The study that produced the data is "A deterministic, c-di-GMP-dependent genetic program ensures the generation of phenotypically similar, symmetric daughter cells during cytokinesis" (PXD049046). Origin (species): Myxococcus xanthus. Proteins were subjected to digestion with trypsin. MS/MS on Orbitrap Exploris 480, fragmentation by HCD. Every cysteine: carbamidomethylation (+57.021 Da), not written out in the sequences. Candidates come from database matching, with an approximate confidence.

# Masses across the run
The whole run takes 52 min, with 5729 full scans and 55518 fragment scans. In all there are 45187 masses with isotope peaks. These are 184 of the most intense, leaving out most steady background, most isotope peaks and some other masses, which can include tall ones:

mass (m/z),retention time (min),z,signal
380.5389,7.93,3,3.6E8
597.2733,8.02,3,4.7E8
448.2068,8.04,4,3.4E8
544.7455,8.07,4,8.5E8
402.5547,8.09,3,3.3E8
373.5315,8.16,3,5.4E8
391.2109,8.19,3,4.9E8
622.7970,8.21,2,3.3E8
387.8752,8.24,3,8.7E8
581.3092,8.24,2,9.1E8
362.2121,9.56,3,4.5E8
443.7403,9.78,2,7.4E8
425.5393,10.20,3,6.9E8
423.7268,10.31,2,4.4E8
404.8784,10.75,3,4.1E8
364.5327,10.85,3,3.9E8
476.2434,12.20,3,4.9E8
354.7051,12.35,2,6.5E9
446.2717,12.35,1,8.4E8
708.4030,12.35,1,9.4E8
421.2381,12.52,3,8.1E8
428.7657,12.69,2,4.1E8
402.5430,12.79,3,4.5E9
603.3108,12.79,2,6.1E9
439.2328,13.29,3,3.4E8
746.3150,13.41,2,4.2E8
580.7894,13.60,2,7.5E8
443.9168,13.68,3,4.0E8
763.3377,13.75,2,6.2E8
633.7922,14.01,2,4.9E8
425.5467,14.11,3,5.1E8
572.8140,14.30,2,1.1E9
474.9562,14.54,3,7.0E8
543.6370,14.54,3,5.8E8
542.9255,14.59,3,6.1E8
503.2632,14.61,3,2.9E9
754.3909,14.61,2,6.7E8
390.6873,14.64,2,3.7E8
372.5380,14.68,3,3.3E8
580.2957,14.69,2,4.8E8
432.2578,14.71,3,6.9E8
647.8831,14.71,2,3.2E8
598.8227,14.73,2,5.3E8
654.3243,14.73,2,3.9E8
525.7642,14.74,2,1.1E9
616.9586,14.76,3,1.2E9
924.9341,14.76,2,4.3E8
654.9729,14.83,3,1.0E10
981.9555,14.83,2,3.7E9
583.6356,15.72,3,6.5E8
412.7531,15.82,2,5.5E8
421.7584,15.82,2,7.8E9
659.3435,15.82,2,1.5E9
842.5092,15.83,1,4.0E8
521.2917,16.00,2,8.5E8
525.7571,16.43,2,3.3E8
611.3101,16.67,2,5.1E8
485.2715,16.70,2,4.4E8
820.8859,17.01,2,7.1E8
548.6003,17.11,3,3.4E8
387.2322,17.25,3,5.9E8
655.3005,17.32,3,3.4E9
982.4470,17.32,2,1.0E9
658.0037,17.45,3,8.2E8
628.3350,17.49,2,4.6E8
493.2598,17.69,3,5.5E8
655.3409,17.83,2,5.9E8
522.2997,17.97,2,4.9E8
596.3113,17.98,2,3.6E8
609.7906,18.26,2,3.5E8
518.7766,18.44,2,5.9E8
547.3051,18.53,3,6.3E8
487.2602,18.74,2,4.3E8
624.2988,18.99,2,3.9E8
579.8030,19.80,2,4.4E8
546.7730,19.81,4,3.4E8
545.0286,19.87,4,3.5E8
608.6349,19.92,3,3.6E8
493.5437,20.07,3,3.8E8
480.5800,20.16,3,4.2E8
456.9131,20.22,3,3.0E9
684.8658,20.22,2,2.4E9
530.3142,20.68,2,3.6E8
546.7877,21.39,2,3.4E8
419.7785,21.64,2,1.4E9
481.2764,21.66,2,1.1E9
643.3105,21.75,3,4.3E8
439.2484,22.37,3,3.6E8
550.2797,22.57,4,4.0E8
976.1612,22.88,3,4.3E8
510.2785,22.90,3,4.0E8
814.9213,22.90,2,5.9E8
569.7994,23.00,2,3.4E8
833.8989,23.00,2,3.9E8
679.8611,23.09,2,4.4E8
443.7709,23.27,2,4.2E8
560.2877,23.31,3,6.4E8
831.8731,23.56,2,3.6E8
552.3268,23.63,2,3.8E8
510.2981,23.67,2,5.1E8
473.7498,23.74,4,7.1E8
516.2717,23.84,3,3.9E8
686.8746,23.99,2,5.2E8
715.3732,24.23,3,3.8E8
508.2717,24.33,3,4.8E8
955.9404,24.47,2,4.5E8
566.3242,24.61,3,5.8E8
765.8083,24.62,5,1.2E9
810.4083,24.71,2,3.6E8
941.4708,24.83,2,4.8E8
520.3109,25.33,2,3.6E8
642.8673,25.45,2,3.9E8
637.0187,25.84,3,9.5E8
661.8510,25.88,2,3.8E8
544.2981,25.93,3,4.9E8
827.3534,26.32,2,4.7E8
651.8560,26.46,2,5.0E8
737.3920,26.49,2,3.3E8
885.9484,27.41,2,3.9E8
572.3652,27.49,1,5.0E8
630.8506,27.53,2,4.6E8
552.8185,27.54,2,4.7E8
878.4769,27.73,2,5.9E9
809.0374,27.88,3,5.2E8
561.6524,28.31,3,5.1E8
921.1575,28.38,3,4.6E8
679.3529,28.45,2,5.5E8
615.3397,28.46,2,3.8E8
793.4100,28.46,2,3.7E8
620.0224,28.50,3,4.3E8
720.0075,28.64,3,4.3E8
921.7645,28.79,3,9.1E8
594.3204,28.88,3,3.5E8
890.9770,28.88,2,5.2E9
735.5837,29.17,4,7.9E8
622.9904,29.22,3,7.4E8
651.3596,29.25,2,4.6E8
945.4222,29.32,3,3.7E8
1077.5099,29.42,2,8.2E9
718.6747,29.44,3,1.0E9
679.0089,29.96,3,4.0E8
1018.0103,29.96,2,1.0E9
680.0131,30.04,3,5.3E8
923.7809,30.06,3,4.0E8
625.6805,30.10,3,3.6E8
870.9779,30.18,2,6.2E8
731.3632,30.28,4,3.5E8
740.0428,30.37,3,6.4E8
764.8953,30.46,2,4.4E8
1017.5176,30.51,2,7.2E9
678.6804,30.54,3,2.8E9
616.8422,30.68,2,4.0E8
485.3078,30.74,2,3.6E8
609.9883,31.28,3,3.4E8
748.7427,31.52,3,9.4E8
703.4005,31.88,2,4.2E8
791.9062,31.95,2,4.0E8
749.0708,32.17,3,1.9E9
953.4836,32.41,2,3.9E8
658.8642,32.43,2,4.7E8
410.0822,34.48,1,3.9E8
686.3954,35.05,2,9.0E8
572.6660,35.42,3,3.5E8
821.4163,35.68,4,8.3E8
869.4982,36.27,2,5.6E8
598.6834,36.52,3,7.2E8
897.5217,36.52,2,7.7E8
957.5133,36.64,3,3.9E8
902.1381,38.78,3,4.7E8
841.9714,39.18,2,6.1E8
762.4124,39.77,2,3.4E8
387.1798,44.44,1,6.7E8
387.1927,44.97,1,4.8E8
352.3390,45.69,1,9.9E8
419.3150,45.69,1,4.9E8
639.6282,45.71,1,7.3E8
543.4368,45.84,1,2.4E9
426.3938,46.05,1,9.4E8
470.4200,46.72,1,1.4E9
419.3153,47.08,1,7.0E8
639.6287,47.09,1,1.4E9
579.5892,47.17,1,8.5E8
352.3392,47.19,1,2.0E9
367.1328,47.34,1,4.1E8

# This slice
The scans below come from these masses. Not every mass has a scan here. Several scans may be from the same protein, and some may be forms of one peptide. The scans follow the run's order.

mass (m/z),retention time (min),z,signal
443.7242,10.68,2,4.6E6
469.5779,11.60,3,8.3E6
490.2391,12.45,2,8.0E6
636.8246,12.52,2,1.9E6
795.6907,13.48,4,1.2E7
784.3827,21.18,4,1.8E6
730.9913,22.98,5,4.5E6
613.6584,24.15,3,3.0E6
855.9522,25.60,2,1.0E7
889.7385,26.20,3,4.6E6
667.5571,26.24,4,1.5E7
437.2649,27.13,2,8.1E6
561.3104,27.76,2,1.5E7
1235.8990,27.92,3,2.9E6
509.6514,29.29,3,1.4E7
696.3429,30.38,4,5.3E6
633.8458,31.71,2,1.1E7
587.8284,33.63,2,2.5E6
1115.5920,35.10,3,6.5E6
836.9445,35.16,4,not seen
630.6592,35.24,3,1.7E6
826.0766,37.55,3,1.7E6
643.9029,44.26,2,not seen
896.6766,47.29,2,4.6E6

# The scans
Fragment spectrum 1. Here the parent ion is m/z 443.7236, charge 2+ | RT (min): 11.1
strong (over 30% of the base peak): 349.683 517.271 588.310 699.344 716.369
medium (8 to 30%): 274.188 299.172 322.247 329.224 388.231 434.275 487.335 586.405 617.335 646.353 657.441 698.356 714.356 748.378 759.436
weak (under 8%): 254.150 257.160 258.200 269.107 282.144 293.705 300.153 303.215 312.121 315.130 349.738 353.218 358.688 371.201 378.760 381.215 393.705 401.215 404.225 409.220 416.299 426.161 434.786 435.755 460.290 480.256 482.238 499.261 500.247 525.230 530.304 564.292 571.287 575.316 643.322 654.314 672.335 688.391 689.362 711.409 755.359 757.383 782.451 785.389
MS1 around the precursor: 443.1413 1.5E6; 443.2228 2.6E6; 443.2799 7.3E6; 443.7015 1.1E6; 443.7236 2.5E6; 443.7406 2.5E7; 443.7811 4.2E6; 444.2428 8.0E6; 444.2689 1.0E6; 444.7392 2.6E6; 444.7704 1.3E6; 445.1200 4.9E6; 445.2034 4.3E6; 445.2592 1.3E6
Possible peptides:
  TAAYAYAR, 90%
Assignments:
409.22  y3
480.26  y4
643.32  y5
714.36  y6
785.39  y7
Likely interfering peptide: EVAVAIKR/2 at m/z 443.28, with b3 300.15, y2 303.22, y3 416.30, y4 487.34, y5 586.41, y6 657.44

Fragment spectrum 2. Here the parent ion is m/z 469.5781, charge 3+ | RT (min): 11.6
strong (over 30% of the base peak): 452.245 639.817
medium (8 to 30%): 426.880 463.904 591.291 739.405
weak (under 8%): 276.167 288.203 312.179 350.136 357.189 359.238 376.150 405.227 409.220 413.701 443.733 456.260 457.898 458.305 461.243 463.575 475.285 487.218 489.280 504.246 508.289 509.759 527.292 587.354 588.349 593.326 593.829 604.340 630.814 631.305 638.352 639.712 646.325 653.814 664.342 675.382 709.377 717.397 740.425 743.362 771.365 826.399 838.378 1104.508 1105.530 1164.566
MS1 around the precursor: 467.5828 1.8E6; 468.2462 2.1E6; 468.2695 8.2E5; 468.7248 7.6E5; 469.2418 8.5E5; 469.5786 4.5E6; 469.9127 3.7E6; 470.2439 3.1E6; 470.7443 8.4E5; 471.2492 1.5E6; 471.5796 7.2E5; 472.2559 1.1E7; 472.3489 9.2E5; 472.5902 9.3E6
Possible peptides:
  KPYDCREVIAR, 99%
Assignments:
359.24  y3
458.31  y4
587.35  y5
452.25  y7++
509.76  y8++
591.29  y9++
639.82  y10++
426.88  y10+++
504.25  b4
443.73  y7-NH3++
630.81  y10-H2O++
631.31  y10-NH3++
487.22  b4-NH3
463.58  p-H2O+++
463.90  p-NH3+++
376.15  internal-PYD
Likely interfering peptide: RAEVAEDQVAYR/3 at m/z 469.57, with b3 357.19, y3 409.22, b4 456.26, y4 508.29, b5 527.29, b7 771.37

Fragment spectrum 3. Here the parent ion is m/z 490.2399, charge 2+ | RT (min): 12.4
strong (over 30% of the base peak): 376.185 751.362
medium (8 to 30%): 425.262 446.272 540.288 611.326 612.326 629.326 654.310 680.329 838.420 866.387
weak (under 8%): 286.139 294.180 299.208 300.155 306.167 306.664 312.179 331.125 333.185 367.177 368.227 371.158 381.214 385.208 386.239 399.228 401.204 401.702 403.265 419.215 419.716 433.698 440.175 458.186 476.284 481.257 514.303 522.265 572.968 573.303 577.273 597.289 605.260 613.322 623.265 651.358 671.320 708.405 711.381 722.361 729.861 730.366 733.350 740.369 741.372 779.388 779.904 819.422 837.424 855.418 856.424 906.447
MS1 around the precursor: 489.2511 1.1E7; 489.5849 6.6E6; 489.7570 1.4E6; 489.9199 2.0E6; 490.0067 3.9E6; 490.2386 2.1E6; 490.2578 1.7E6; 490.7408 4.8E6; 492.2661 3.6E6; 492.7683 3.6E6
Possible peptides:
  IDPGSESFK, 99%
Assignments:
294.18  y2
381.21  y3
597.29  y5
654.31  y6
751.36  y7
376.19  y7++
866.39  y8
433.70  y8++
733.35  y7-H2O
367.18  y7-H2O++
371.16  internal-PGSE
458.19  internal-PGSES
605.26  internal-PGSESF
Likely interfering peptide: KGLSQDPEADLHR/3 at m/z 489.25, with b3 299.21, y2 312.18, b4 386.24, y3 425.26, y4 540.29, y5 611.33, b6 629.33, y6 740.37, y7 837.42, b8 855.42

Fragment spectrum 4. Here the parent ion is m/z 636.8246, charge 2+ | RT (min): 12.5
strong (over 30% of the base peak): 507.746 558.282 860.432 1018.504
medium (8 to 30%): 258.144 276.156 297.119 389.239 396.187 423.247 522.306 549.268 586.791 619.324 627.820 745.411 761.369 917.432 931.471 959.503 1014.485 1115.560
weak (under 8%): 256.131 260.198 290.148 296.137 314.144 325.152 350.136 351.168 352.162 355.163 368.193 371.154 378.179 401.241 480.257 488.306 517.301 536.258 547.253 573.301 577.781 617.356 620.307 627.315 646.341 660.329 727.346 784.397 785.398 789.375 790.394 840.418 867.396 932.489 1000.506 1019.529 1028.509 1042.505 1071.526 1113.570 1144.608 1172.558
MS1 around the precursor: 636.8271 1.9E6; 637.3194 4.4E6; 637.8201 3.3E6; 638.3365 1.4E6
Possible peptides:
  QGQVVDEEQLK, 99%
Assignments:
260.20  y2
517.30  y4
646.34  y5
761.37  y6
860.43  y7
959.50  y8
480.26  y8++
314.14  b3
627.32  b6
296.14  b3-H2O
297.12  b3-NH3
396.19  b4-NH3
867.40  b8-H2O
627.82  p-H2O++
Likely interfering peptide: VGTPGAELQEDR/2 at m/z 636.31, with b3 258.14, y2 290.15, y5 660.33, y6 789.38, y8 917.43, y9 1014.49, y11 1172.56

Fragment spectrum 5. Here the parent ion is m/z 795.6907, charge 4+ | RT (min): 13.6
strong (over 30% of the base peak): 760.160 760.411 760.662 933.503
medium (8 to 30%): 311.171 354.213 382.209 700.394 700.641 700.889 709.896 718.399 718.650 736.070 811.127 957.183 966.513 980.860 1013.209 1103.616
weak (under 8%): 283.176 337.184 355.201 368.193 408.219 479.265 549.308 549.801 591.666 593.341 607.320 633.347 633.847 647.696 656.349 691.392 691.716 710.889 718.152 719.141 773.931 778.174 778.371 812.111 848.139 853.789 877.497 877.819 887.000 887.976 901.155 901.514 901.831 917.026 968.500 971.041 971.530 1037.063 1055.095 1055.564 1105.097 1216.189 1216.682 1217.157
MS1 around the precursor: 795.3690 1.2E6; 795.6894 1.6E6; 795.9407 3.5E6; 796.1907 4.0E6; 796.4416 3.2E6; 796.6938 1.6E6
Possible peptides: no reliable match

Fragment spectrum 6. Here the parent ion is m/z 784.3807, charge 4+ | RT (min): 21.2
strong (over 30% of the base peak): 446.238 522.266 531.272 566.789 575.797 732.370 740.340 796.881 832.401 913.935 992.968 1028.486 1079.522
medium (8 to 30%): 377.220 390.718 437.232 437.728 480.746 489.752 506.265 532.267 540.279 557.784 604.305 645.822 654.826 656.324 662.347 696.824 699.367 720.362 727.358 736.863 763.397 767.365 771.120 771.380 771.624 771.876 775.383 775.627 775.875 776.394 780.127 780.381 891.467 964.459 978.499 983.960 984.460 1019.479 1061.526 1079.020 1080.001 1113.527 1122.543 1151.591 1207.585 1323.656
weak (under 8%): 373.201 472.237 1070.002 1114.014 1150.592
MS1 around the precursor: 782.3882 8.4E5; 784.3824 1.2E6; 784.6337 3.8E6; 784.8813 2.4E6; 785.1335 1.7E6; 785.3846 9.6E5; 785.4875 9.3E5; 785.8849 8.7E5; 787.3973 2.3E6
Possible peptides:
  KPLHDATQSTAGTYALSANSREDVDEMVK, 99%
Assignments:
377.22  y3
506.27  y4
720.36  y6
696.82  y12++
740.34  y13++
796.88  y14++
832.40  y15++
913.94  y16++
964.46  y17++
992.97  y18++
1028.49  y19++
1079.02  y20++
1122.54  y21++
763.40  b7
891.47  b8
446.24  b8++
978.50  b9
489.75  b9++
540.28  b10++
1150.59  b11
575.80  b11++
1207.59  b12
604.31  b12++
654.83  b13++
771.88  b15++
983.96  y18-H2O++
984.46  y18-NH3++
1019.48  y19-H2O++
1070.00  y20-H2O++
1113.53  y21-H2O++
1114.01  y21-NH3++
373.20  b7-H2O++
437.23  b8-H2O++
437.73  b8-NH3++
480.75  b9-H2O++
1061.53  b10-H2O
531.27  b10-H2O++
566.79  b11-H2O++
645.82  b13-H2O++
727.36  b14-H2O++
780.13  p-NH3++++
780.38  p-NH3++++ isotope
1079.52  y20++ isotope
1151.59  b11 isotope

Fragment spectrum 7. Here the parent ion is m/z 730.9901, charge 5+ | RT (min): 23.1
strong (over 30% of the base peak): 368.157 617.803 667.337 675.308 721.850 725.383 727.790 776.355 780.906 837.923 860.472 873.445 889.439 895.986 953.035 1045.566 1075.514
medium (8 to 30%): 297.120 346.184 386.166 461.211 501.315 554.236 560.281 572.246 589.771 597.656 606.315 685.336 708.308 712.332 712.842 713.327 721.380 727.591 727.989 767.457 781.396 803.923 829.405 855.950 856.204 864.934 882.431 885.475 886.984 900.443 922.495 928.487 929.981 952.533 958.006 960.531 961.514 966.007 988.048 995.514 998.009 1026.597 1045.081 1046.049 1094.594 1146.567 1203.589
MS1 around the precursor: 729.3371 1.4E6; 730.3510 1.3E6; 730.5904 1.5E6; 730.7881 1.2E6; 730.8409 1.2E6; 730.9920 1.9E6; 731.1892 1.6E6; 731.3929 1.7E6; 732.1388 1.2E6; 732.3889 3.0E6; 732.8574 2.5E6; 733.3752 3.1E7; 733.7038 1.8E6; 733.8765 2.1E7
Possible peptides:
  KTPQSPEGGIVEKPGTIALANVQVVCAKCDKPTR as its M+2 isotope, 90%
Assignments:
501.32  y4
617.80  y10++
667.34  y11++
780.91  y13++
837.92  y14++
873.45  y15++
929.98  y16++
885.48  y24+++
882.43  b9
995.51  b10
1094.59  b11
803.92  b16++
860.47  b17++
895.99  b18++
597.66  b18+++
952.53  b19++
988.05  b20++
1045.08  b21++
829.41  y14-NH3++
864.93  y15-NH3++
886.98  b18-H2O++
953.04  b19++ isotope

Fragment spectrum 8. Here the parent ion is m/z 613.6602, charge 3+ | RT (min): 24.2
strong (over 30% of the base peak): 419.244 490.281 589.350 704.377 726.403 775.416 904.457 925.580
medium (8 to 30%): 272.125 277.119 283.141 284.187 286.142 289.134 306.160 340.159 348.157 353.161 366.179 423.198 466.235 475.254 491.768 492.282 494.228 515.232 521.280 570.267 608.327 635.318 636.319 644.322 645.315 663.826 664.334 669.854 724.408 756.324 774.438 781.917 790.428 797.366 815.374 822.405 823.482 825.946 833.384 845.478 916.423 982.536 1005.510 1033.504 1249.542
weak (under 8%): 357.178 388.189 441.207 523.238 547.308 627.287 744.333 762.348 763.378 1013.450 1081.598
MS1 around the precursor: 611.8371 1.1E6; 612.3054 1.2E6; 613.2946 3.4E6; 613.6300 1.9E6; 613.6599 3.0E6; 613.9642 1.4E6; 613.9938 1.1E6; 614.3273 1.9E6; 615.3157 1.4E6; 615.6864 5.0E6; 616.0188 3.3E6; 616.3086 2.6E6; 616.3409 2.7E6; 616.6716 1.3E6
Possible peptides:
  TSAQLDAAVHAAGVTLDAK, 99%
Assignments:
547.31  y5
774.44  y8
845.48  y9
982.54  y10
491.77  y10++
1081.60  y11
669.85  y14++
726.40  y15++
790.43  y16++
825.95  y17++
388.19  b4
781.92  y16-NH3++
Likely interfering peptide: TSTGFGPGGATEADVALMR/3 at m/z 613.29, with y2 306.16, y3 419.24, y4 490.28, b5 494.23, y5 589.35, y6 704.38, b9 762.35, y7 775.42, b10 833.38, y8 904.46, y9 1005.51, b14 1249.54

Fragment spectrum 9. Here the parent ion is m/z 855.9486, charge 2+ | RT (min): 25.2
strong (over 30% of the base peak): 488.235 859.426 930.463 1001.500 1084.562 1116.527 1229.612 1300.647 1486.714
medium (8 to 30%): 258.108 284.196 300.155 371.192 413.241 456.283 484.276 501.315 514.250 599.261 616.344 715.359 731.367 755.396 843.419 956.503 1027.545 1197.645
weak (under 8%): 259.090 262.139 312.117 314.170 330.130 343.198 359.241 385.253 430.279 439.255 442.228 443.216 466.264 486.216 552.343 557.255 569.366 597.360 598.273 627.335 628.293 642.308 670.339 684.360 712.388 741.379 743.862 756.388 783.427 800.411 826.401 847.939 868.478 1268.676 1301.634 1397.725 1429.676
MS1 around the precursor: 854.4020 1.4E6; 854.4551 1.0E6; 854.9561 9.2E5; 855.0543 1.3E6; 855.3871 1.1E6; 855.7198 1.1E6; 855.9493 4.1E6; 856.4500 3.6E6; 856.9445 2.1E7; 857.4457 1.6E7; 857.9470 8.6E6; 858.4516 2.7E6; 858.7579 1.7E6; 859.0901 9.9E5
Possible peptides:
  ALEEALGALQVQPEDK, 99%
Assignments:
262.14  y2
488.24  y4
715.36  y6
843.42  y7
956.50  y8
1027.55  y9
1084.56  y10
1197.65  y11
1268.68  y12
1397.73  y13
314.17  b3
443.22  b4
514.25  b5
627.34  b6
684.36  b7
755.40  b8
868.48  b9
599.26  y5-NH3
826.40  y7-NH3
312.12  internal-EEA-H2O
330.13  internal-EEA
371.19  internal-EALG
Likely interfering peptide: LIGEALDAAQDDAALAR/2 at m/z 856.95, with b3 284.20, y3 359.24, b4 413.24, y4 430.28, b5 484.28, y5 501.32, b6 597.36, y6 616.34, b7 712.39, y7 731.37, b8 783.43, y8 859.43, y9 930.46, y10 1001.50, y11 1116.53, y12 1229.61, y13 1300.65, y15 1486.71

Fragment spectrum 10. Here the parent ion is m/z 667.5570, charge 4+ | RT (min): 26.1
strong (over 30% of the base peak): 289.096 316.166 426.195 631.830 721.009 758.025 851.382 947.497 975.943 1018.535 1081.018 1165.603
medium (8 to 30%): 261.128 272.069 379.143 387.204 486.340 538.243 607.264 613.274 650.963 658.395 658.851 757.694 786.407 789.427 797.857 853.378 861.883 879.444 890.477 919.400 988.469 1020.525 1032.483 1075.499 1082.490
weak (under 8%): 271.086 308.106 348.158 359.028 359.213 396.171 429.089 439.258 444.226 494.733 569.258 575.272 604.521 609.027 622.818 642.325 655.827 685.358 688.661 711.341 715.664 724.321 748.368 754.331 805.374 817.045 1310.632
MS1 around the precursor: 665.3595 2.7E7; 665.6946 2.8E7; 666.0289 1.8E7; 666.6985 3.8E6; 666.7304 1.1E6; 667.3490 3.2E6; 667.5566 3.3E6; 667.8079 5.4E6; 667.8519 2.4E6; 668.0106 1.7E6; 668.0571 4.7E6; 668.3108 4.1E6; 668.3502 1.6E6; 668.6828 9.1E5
Possible peptides:
  AFCQPIIDQFDKESHPFNCSAR, 99%
Assignments:
607.26  y5
754.33  y6
851.38  y7
426.20  y7++
494.73  y8++
538.24  y9++
724.32  y12++
797.86  y13++
861.88  y14++
919.40  y15++
613.27  y15+++
975.94  y16++
650.96  y16+++
1032.48  y17++
688.66  y17+++
1081.02  y18++
721.01  y18+++
817.05  y20+++
379.14  b3
316.17  y3-NH3
853.38  y14-NH3++
289.10  internal-CQ
308.11  internal-FC
439.26  internal-PIID
Likely interfering peptide: APFAGTMGDVLVR/2 at m/z 667.35, with b4 387.20, b5 444.23, y4 486.34, y7 789.43, y8 890.48, y9 947.50, y10 1018.54, y11 1165.60

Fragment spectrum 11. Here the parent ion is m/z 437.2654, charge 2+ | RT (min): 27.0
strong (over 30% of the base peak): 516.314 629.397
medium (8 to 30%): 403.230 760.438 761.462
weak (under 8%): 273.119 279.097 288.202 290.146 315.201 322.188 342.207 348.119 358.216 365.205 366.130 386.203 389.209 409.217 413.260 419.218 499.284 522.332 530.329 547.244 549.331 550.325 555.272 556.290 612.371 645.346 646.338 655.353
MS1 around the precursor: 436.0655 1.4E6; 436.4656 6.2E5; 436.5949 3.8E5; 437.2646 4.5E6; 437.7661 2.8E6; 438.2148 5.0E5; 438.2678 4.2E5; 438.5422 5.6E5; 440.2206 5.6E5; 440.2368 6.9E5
Possible peptides:
  LMLLLDR, 99%
Assignments:
290.15  y2
403.23  y3
516.31  y4
629.40  y5
315.20  y5++
760.44  y6
358.22  b3
273.12  y2-NH3
386.20  y3-NH3
499.28  y4-NH3
612.37  y5-NH3

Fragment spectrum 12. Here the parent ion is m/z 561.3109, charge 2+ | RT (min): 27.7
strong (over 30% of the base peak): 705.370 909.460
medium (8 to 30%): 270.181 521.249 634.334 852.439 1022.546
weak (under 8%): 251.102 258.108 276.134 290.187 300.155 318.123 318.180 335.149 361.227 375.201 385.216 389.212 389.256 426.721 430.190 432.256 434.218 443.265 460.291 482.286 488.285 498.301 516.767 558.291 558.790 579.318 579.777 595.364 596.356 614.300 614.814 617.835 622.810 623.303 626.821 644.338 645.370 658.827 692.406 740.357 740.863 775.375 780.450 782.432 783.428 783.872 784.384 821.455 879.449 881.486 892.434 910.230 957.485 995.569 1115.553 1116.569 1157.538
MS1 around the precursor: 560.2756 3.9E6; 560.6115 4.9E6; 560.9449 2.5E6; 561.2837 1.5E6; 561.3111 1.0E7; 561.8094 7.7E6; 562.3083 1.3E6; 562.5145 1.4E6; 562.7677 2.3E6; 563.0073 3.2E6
Possible peptides:
  VLGFALSVCR, 99%
Assignments:
335.15  y2
434.22  y3
521.25  y4
634.33  y5
705.37  y6
852.44  y7
426.72  y7++
909.46  y8
1022.55  y9
270.18  b3
488.29  b5
318.12  y2-NH3
892.43  y8-NH3
460.29  a5
276.13  internal-GFA
318.18  internal-LGF
Likely interfering peptide: LSYAEGFEHFLHTK/3 at m/z 560.28, with y3 385.22, y4 498.30, y5 645.37, y6 782.43

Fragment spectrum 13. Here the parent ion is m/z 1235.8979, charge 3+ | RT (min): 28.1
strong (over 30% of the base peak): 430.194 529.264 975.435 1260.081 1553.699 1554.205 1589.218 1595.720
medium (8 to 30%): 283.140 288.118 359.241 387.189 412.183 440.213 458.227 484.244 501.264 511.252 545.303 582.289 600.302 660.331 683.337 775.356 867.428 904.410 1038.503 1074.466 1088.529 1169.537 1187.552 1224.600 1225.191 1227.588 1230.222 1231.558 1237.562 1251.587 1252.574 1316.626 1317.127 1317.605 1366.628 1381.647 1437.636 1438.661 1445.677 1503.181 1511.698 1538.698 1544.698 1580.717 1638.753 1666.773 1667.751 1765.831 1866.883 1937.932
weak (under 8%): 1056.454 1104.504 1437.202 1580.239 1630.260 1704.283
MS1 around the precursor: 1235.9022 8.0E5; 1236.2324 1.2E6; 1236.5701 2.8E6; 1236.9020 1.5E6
Possible peptides:
  AATGEVATDEELGGAQMHATVAGTADYLAEDDADAIR, 99%
Assignments:
359.24  y3
545.30  y5
660.33  y6
775.36  y7
904.41  y8
975.44  y9
1088.53  y10
1251.59  y11
1366.63  y12
1437.64  y13
1538.70  y14
1595.72  y15
1666.77  y16
1765.83  y17
1866.88  y18
1937.93  y19
1231.56  y24++
1260.08  y25++
1316.63  y26++
1445.68  y28++
1503.18  y29++
1553.70  y30++
1589.22  y31++
1638.75  y32++
430.19  b5
529.26  b6
600.30  b7
1074.47  b11
1187.55  b12
1544.70  y30-H2O++
1580.24  y31-H2O++
1580.72  y31-NH3++
1630.26  y32-NH3++
283.14  b4-H2O
412.18  b5-H2O
511.25  b6-H2O
582.29  b7-H2O
683.34  b8-H2O
1056.45  b11-H2O
1169.54  b12-H2O
1230.22  p-NH3+++
288.12  internal-TGE
387.19  internal-TGEV
1317.13  y26++ isotope
1554.21  y30++ isotope

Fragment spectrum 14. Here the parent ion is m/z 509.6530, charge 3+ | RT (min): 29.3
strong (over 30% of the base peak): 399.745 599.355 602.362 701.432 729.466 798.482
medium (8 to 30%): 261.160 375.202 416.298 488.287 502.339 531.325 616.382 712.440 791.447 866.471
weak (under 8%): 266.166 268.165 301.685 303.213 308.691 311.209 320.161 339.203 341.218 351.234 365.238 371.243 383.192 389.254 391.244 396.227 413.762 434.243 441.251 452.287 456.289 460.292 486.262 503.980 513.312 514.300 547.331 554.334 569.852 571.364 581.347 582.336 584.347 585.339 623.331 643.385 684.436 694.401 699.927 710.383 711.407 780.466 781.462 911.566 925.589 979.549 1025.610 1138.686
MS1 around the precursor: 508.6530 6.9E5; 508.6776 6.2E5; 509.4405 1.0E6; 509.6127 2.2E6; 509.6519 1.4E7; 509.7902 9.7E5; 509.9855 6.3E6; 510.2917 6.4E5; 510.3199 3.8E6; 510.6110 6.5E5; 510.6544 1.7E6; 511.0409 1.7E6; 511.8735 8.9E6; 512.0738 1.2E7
Possible peptides:
  KLFLNLPVADLKR, 99%
Assignments:
303.21  y2
416.30  y3
531.33  y4
266.17  y4++
602.36  y5
301.69  y5++
701.43  y6
798.48  y7
399.75  y7++
911.57  y8
456.29  y8++
1025.61  y9
513.31  y9++
1138.69  y10
569.85  y10++
643.39  y11++
699.93  y12++
389.25  b3
502.34  b4
616.38  b5
308.69  b5++
729.47  b6
365.24  b6++
413.76  b7++
925.59  b8
514.30  y4-NH3
584.35  y5-H2O
585.34  y5-NH3
780.47  y7-H2O
781.46  y7-NH3
371.24  b3-H2O
599.36  b5-NH3
712.44  b6-NH3
503.98  p-NH3+++
261.16  internal-LF
268.17  internal-PVA
341.22  internal-LNL
375.20  internal-FLN
383.19  internal-PVAD
488.29  internal-LFLN
Likely interfering peptide: NIPFIGVMK/2 at m/z 509.79, with y4 434.24, y5 547.33, y6 694.40, y7 791.45

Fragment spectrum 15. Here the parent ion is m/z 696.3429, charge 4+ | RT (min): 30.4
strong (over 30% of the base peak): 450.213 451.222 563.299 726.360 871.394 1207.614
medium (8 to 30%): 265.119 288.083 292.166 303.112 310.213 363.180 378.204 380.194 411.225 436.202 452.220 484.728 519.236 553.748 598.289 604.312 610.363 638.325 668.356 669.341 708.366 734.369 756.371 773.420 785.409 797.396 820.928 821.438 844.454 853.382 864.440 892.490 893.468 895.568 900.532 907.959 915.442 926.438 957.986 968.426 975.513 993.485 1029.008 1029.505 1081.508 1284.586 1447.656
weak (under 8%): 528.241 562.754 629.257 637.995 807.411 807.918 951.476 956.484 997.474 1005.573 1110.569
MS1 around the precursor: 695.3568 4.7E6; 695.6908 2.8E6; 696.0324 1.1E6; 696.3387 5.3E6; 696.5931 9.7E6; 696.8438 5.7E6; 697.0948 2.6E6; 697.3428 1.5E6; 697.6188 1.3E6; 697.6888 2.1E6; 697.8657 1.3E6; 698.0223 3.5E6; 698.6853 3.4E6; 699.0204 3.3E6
Possible peptides:
  LEHAFASDPSSAAYKPLAEAYLSMGR, 99%
Assignments:
363.18  y3
450.21  y4
563.30  y5
726.36  y6
797.40  y7
926.44  y8
997.47  y9
1110.57  y10
1207.61  y11
604.31  y11++
668.36  y12++
785.41  y14++
820.93  y15++
864.44  y16++
907.96  y17++
956.48  y18++
638.00  y18+++
380.19  b3
598.29  b5
669.34  b6
756.37  b7
871.39  b8
436.20  b8++
484.73  b9++
528.24  b10++
1284.59  b13
1447.66  b14
993.49  b19++
1029.01  b20++
853.38  b8-H2O
519.24  b10-H2O++
562.75  b11-H2O++
292.17  internal-YK
411.23  internal-PLAE
638.33  y18+++ isotope
1029.51  b20++ isotope

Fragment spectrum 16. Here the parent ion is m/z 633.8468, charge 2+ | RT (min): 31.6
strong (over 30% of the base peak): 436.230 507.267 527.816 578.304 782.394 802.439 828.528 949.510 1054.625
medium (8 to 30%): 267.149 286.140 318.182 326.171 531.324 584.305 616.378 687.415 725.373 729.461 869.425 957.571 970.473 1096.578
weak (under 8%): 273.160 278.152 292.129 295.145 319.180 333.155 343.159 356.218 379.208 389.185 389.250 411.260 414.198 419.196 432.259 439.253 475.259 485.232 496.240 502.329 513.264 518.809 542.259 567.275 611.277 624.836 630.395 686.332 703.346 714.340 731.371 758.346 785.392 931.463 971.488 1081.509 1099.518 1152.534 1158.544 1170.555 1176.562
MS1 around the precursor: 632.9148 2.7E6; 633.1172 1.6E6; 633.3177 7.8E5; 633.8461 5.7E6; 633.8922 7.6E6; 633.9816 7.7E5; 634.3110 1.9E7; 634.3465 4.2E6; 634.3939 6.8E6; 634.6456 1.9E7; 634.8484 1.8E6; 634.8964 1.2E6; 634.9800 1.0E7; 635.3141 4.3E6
Possible peptides: no peptide assigned
Several fragments fit a peptide of similar m/z: VADLNAFAETSGFAAGFGR/3 at m/z 634.31, with b3 286.14, y3 379.21, y4 436.23, y5 507.27, b5 513.26, y6 578.30, b6 584.31, y7 725.37, b7 731.37, y8 782.39, y9 869.43, y10 970.47, y11 1099.52, y12 1170.56

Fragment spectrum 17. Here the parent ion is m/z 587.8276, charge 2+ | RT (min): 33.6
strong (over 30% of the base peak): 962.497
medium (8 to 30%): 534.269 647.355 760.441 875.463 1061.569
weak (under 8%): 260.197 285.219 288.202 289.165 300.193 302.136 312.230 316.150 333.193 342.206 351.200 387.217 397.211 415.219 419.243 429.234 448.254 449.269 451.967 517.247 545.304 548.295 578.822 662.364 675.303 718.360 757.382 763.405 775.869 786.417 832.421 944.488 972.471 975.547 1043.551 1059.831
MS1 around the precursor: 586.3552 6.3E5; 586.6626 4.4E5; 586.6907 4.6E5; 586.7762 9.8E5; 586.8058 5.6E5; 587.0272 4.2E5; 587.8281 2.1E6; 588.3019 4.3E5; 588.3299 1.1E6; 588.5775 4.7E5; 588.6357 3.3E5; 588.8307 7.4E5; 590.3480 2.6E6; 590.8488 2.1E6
Possible peptides:
  IVSDLLDMIR, 99%
Assignments:
288.20  y2
419.24  y3
534.27  y4
647.36  y5
760.44  y6
875.46  y7
962.50  y8
1061.57  y9
300.19  b3
415.22  b4
517.25  y4-NH3
429.23  y7-H2O++
944.49  y8-H2O
1043.55  y9-H2O
397.21  b4-H2O
578.82  p-H2O++
302.14  internal-VSD
316.15  internal-SDL

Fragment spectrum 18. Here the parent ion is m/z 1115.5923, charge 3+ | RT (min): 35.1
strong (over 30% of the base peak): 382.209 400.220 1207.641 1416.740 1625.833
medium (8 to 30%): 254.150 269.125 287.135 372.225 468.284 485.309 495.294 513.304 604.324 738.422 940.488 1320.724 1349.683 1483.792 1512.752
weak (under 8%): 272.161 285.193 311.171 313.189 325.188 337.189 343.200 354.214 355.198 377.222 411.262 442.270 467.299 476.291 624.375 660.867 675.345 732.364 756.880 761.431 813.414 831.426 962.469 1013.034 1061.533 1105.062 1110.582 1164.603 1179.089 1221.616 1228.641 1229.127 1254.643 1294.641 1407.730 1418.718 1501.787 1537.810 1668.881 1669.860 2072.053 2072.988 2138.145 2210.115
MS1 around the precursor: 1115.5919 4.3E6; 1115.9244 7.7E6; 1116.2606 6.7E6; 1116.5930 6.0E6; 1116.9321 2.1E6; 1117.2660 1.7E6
Possible peptides:
  LSAAGIPQVTVVHGSSTAGGAYLPGLSDYVVMVK, 90%
Assignments:
377.22  y3
476.29  y4
940.49  y8
1110.58  y10
1207.64  y11
604.32  y11++
1320.72  y12
660.87  y12++
1483.79  y13
1668.88  y16
2072.05  y21
1105.06  y22++
1254.64  y25++
1416.74  y28++
1501.79  y30++
272.16  b3
343.20  b4
400.22  b5
513.30  b6
738.42  b8
1013.03  b22++
2138.15  b23
1537.81  y14-NH3
1407.73  y28-H2O++
254.15  b3-H2O
325.19  b4-H2O
382.21  b5-H2O
495.29  b6-H2O
372.23  a5
485.31  a6
287.14  internal-SAAG
313.19  internal-AAGI
355.20  internal-PGLS
624.38  internal-PQVTVV

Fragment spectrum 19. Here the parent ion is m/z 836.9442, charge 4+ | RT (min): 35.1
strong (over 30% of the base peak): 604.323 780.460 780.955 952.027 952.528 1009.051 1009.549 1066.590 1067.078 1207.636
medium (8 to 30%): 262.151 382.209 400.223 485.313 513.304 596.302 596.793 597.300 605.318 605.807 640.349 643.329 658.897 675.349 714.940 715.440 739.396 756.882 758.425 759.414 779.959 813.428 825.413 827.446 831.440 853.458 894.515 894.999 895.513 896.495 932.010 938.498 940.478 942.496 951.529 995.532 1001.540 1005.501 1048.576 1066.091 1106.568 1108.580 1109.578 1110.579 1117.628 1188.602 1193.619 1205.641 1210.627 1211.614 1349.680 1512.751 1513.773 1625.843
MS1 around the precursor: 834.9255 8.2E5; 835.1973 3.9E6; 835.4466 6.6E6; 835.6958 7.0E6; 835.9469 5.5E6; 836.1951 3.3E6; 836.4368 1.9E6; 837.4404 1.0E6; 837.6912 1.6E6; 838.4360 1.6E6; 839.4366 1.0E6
Same neutral mass as scan 18, in a different charge state and at about the same time. The peaks in common include that scan's b5, b6, y8, y10, y11 and y11++.
Possible peptides:
  LSAAGIPQVTVVHGSSTAGGAYLPGLSDYVVMVK, 60%
Assignments:
853.46  y7
940.48  y8
1110.58  y10
1207.64  y11
604.32  y11++
1001.54  y30+++
400.22  b5
513.30  b6
382.21  b5-H2O
1109.58  b24-NH3++

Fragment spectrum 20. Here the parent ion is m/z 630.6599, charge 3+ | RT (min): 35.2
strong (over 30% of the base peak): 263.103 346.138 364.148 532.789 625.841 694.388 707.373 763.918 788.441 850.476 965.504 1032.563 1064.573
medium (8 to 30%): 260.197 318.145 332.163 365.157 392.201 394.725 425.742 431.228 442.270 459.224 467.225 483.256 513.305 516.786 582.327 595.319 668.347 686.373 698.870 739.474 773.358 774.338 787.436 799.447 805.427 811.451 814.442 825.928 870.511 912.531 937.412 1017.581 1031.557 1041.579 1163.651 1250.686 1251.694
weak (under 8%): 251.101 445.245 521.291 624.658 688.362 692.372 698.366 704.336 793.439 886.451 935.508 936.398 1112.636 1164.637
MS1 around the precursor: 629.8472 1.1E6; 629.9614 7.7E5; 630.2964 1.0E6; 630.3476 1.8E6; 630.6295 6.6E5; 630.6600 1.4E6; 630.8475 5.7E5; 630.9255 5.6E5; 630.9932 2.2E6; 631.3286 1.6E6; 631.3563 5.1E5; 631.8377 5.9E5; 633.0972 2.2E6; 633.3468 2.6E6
Possible peptides:
  DFTLYSVVDGVVKYER, 99%
Assignments:
467.23  y3
595.32  y4
694.39  y5
850.48  y7
425.74  y7++
965.50  y8
483.26  y8++
1064.57  y9
532.79  y9++
1163.65  y10
582.33  y10++
1250.69  y11
625.84  y11++
707.37  y12++
763.92  y13++
814.44  y14++
263.10  b2
364.15  b3
698.37  y12-H2O++
805.43  y14-H2O++
346.14  b3-H2O
459.22  b4-H2O
624.66  p-H2O+++
251.10  internal-YS
698.87  y12-H2O++ isotope
1251.69  y11 isotope
Likely interfering peptide: LMFMILAPTPK/2 at m/z 631.36, with b3 392.20, y5 513.31, y7 739.47, y8 870.51, y9 1017.58

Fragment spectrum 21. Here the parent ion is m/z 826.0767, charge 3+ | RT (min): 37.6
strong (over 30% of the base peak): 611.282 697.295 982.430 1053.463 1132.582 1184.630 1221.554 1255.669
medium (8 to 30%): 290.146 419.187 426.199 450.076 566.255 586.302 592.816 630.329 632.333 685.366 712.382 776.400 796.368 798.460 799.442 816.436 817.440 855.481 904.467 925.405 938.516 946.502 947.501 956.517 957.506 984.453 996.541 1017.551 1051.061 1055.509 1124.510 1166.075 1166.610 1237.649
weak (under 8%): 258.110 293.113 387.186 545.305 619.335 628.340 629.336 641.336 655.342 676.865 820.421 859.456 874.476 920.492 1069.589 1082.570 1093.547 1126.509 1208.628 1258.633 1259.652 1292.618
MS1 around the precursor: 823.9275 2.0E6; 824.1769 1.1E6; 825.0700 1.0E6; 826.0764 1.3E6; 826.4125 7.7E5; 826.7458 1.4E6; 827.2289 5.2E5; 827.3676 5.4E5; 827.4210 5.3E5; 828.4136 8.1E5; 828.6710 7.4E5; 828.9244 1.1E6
Possible peptides:
  STFLHVLGTLDAPAAGEVMFEDR, 99%
Assignments:
290.15  y2
419.19  y3
566.26  y4
697.30  y5
796.37  y6
925.41  y7
982.43  y8
1053.46  y9
1124.51  y10
1221.55  y11
611.28  y11++
1292.62  y12
586.30  b5
685.37  b6
798.46  b7
855.48  b8
956.52  b9
1069.59  b10
1184.63  b11
592.82  b11++
1255.67  b12
628.34  b12++
676.87  b13++
712.38  b14++
776.40  b16++
938.52  b9-H2O
1166.61  b11-H2O
1237.65  b12-H2O
619.34  b12-H2O++
258.11  internal-AGE
387.19  internal-GTLD
426.20  internal-PAAGE

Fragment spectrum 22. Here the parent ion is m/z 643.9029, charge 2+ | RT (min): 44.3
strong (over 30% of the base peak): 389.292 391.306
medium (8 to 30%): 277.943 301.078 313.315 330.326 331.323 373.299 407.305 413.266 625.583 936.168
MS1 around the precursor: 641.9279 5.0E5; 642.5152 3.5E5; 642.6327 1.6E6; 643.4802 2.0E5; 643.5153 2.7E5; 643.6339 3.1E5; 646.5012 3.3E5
Possible peptides: none found

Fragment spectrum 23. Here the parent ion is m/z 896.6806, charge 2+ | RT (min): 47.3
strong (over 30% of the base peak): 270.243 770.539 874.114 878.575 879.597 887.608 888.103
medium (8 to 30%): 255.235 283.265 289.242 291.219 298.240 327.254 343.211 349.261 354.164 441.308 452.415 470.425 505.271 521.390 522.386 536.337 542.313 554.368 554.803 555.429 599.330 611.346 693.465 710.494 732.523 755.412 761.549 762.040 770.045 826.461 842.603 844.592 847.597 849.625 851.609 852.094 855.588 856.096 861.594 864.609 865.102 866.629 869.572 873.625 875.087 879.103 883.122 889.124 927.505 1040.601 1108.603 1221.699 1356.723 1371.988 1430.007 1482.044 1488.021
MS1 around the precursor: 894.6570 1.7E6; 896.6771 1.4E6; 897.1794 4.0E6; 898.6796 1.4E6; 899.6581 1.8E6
Possible peptides: none found

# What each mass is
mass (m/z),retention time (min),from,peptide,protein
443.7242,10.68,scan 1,TAAYAYAR,lolD
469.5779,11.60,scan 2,KPYDCREVIAR,accB
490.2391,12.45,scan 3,IDPGSESFK,accB
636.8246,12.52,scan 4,QGQVVDEEQLK,accB
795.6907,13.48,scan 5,unknown,-
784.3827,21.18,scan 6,KPLHDATQSTAGTYALSANSREDVDEMVK,Glyoxalase family protein (Q1CZI1)
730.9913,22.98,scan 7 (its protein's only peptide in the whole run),KTPQSPEGGIVEKPGTIALANVQVVCAKCDKPTR as its M+2 isotope,rplX (rests on one peptide)
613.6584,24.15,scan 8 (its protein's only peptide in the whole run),TSAQLDAAVHAAGVTLDAK,Oxidoreductase aldo/keto reductase family (Q1DEH7) (rests on one peptide)
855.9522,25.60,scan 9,ALEEALGALQVQPEDK,Tetratricopeptide repeat protein (A0A7Y4IQR6)
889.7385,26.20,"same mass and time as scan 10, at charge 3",AFCQPIIDQFDKESHPFNCSAR,accB
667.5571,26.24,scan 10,AFCQPIIDQFDKESHPFNCSAR,accB
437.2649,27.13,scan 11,LMLLLDR,accB
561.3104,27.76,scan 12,VLGFALSVCR,accB
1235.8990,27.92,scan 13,AATGEVATDEELGGAQMHATVAGTADYLAEDDADAIR,accB
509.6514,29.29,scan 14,KLFLNLPVADLKR,Glyoxalase family protein (Q1CZI1)
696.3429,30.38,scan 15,LEHAFASDPSSAAYKPLAEAYLSMGR,Tetratricopeptide repeat protein (A0A7Y4IQR6)
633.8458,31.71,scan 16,unknown,-
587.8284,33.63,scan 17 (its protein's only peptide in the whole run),IVSDLLDMIR,histidine kinase (A0A7Y4IFH5) (rests on one peptide)
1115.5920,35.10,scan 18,LSAAGIPQVTVVHGSSTAGGAYLPGLSDYVVMVK,accB
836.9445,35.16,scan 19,LSAAGIPQVTVVHGSSTAGGAYLPGLSDYVVMVK (uncertain),"accB, if the peptide is right"
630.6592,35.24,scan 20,DFTLYSVVDGVVKYER,rpmA
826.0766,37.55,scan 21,STFLHVLGTLDAPAAGEVMFEDR,lolD
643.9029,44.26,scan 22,unknown,-
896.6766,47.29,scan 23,unknown,-

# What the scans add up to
- Scans 1 and 21: 2 peptides of Lipoprotein-releasing system ATP-binding protein LolD (lolD, Q1D382). These scans cover residues 47-69 and 118-125 of its 224 residues.
- Scans 2, 3, 4, 10, 11, 12, 13 and 18: 8 peptides of Acetyl-CoA carboxylase carboxyltransferase (accB, Q9FAF6). These scans cover residues 8-16, 59-65, 172-205, 220-256, 299-309, 465-497 and 512-521 of its 538 residues. Scan 19 may belong here too.
- Scans 6 and 14: 2 peptides of Glyoxalase family protein (MXAN_6057, Q1CZI1). These scans cover residues 8-20 and 66-94 of its 139 residues.
- Scans 9 and 15: 2 peptides of Tetratricopeptide repeat protein (HNV28_35495, A0A7Y4IQR6). These scans cover residues 17-42 and 80-95 of its 787 residues.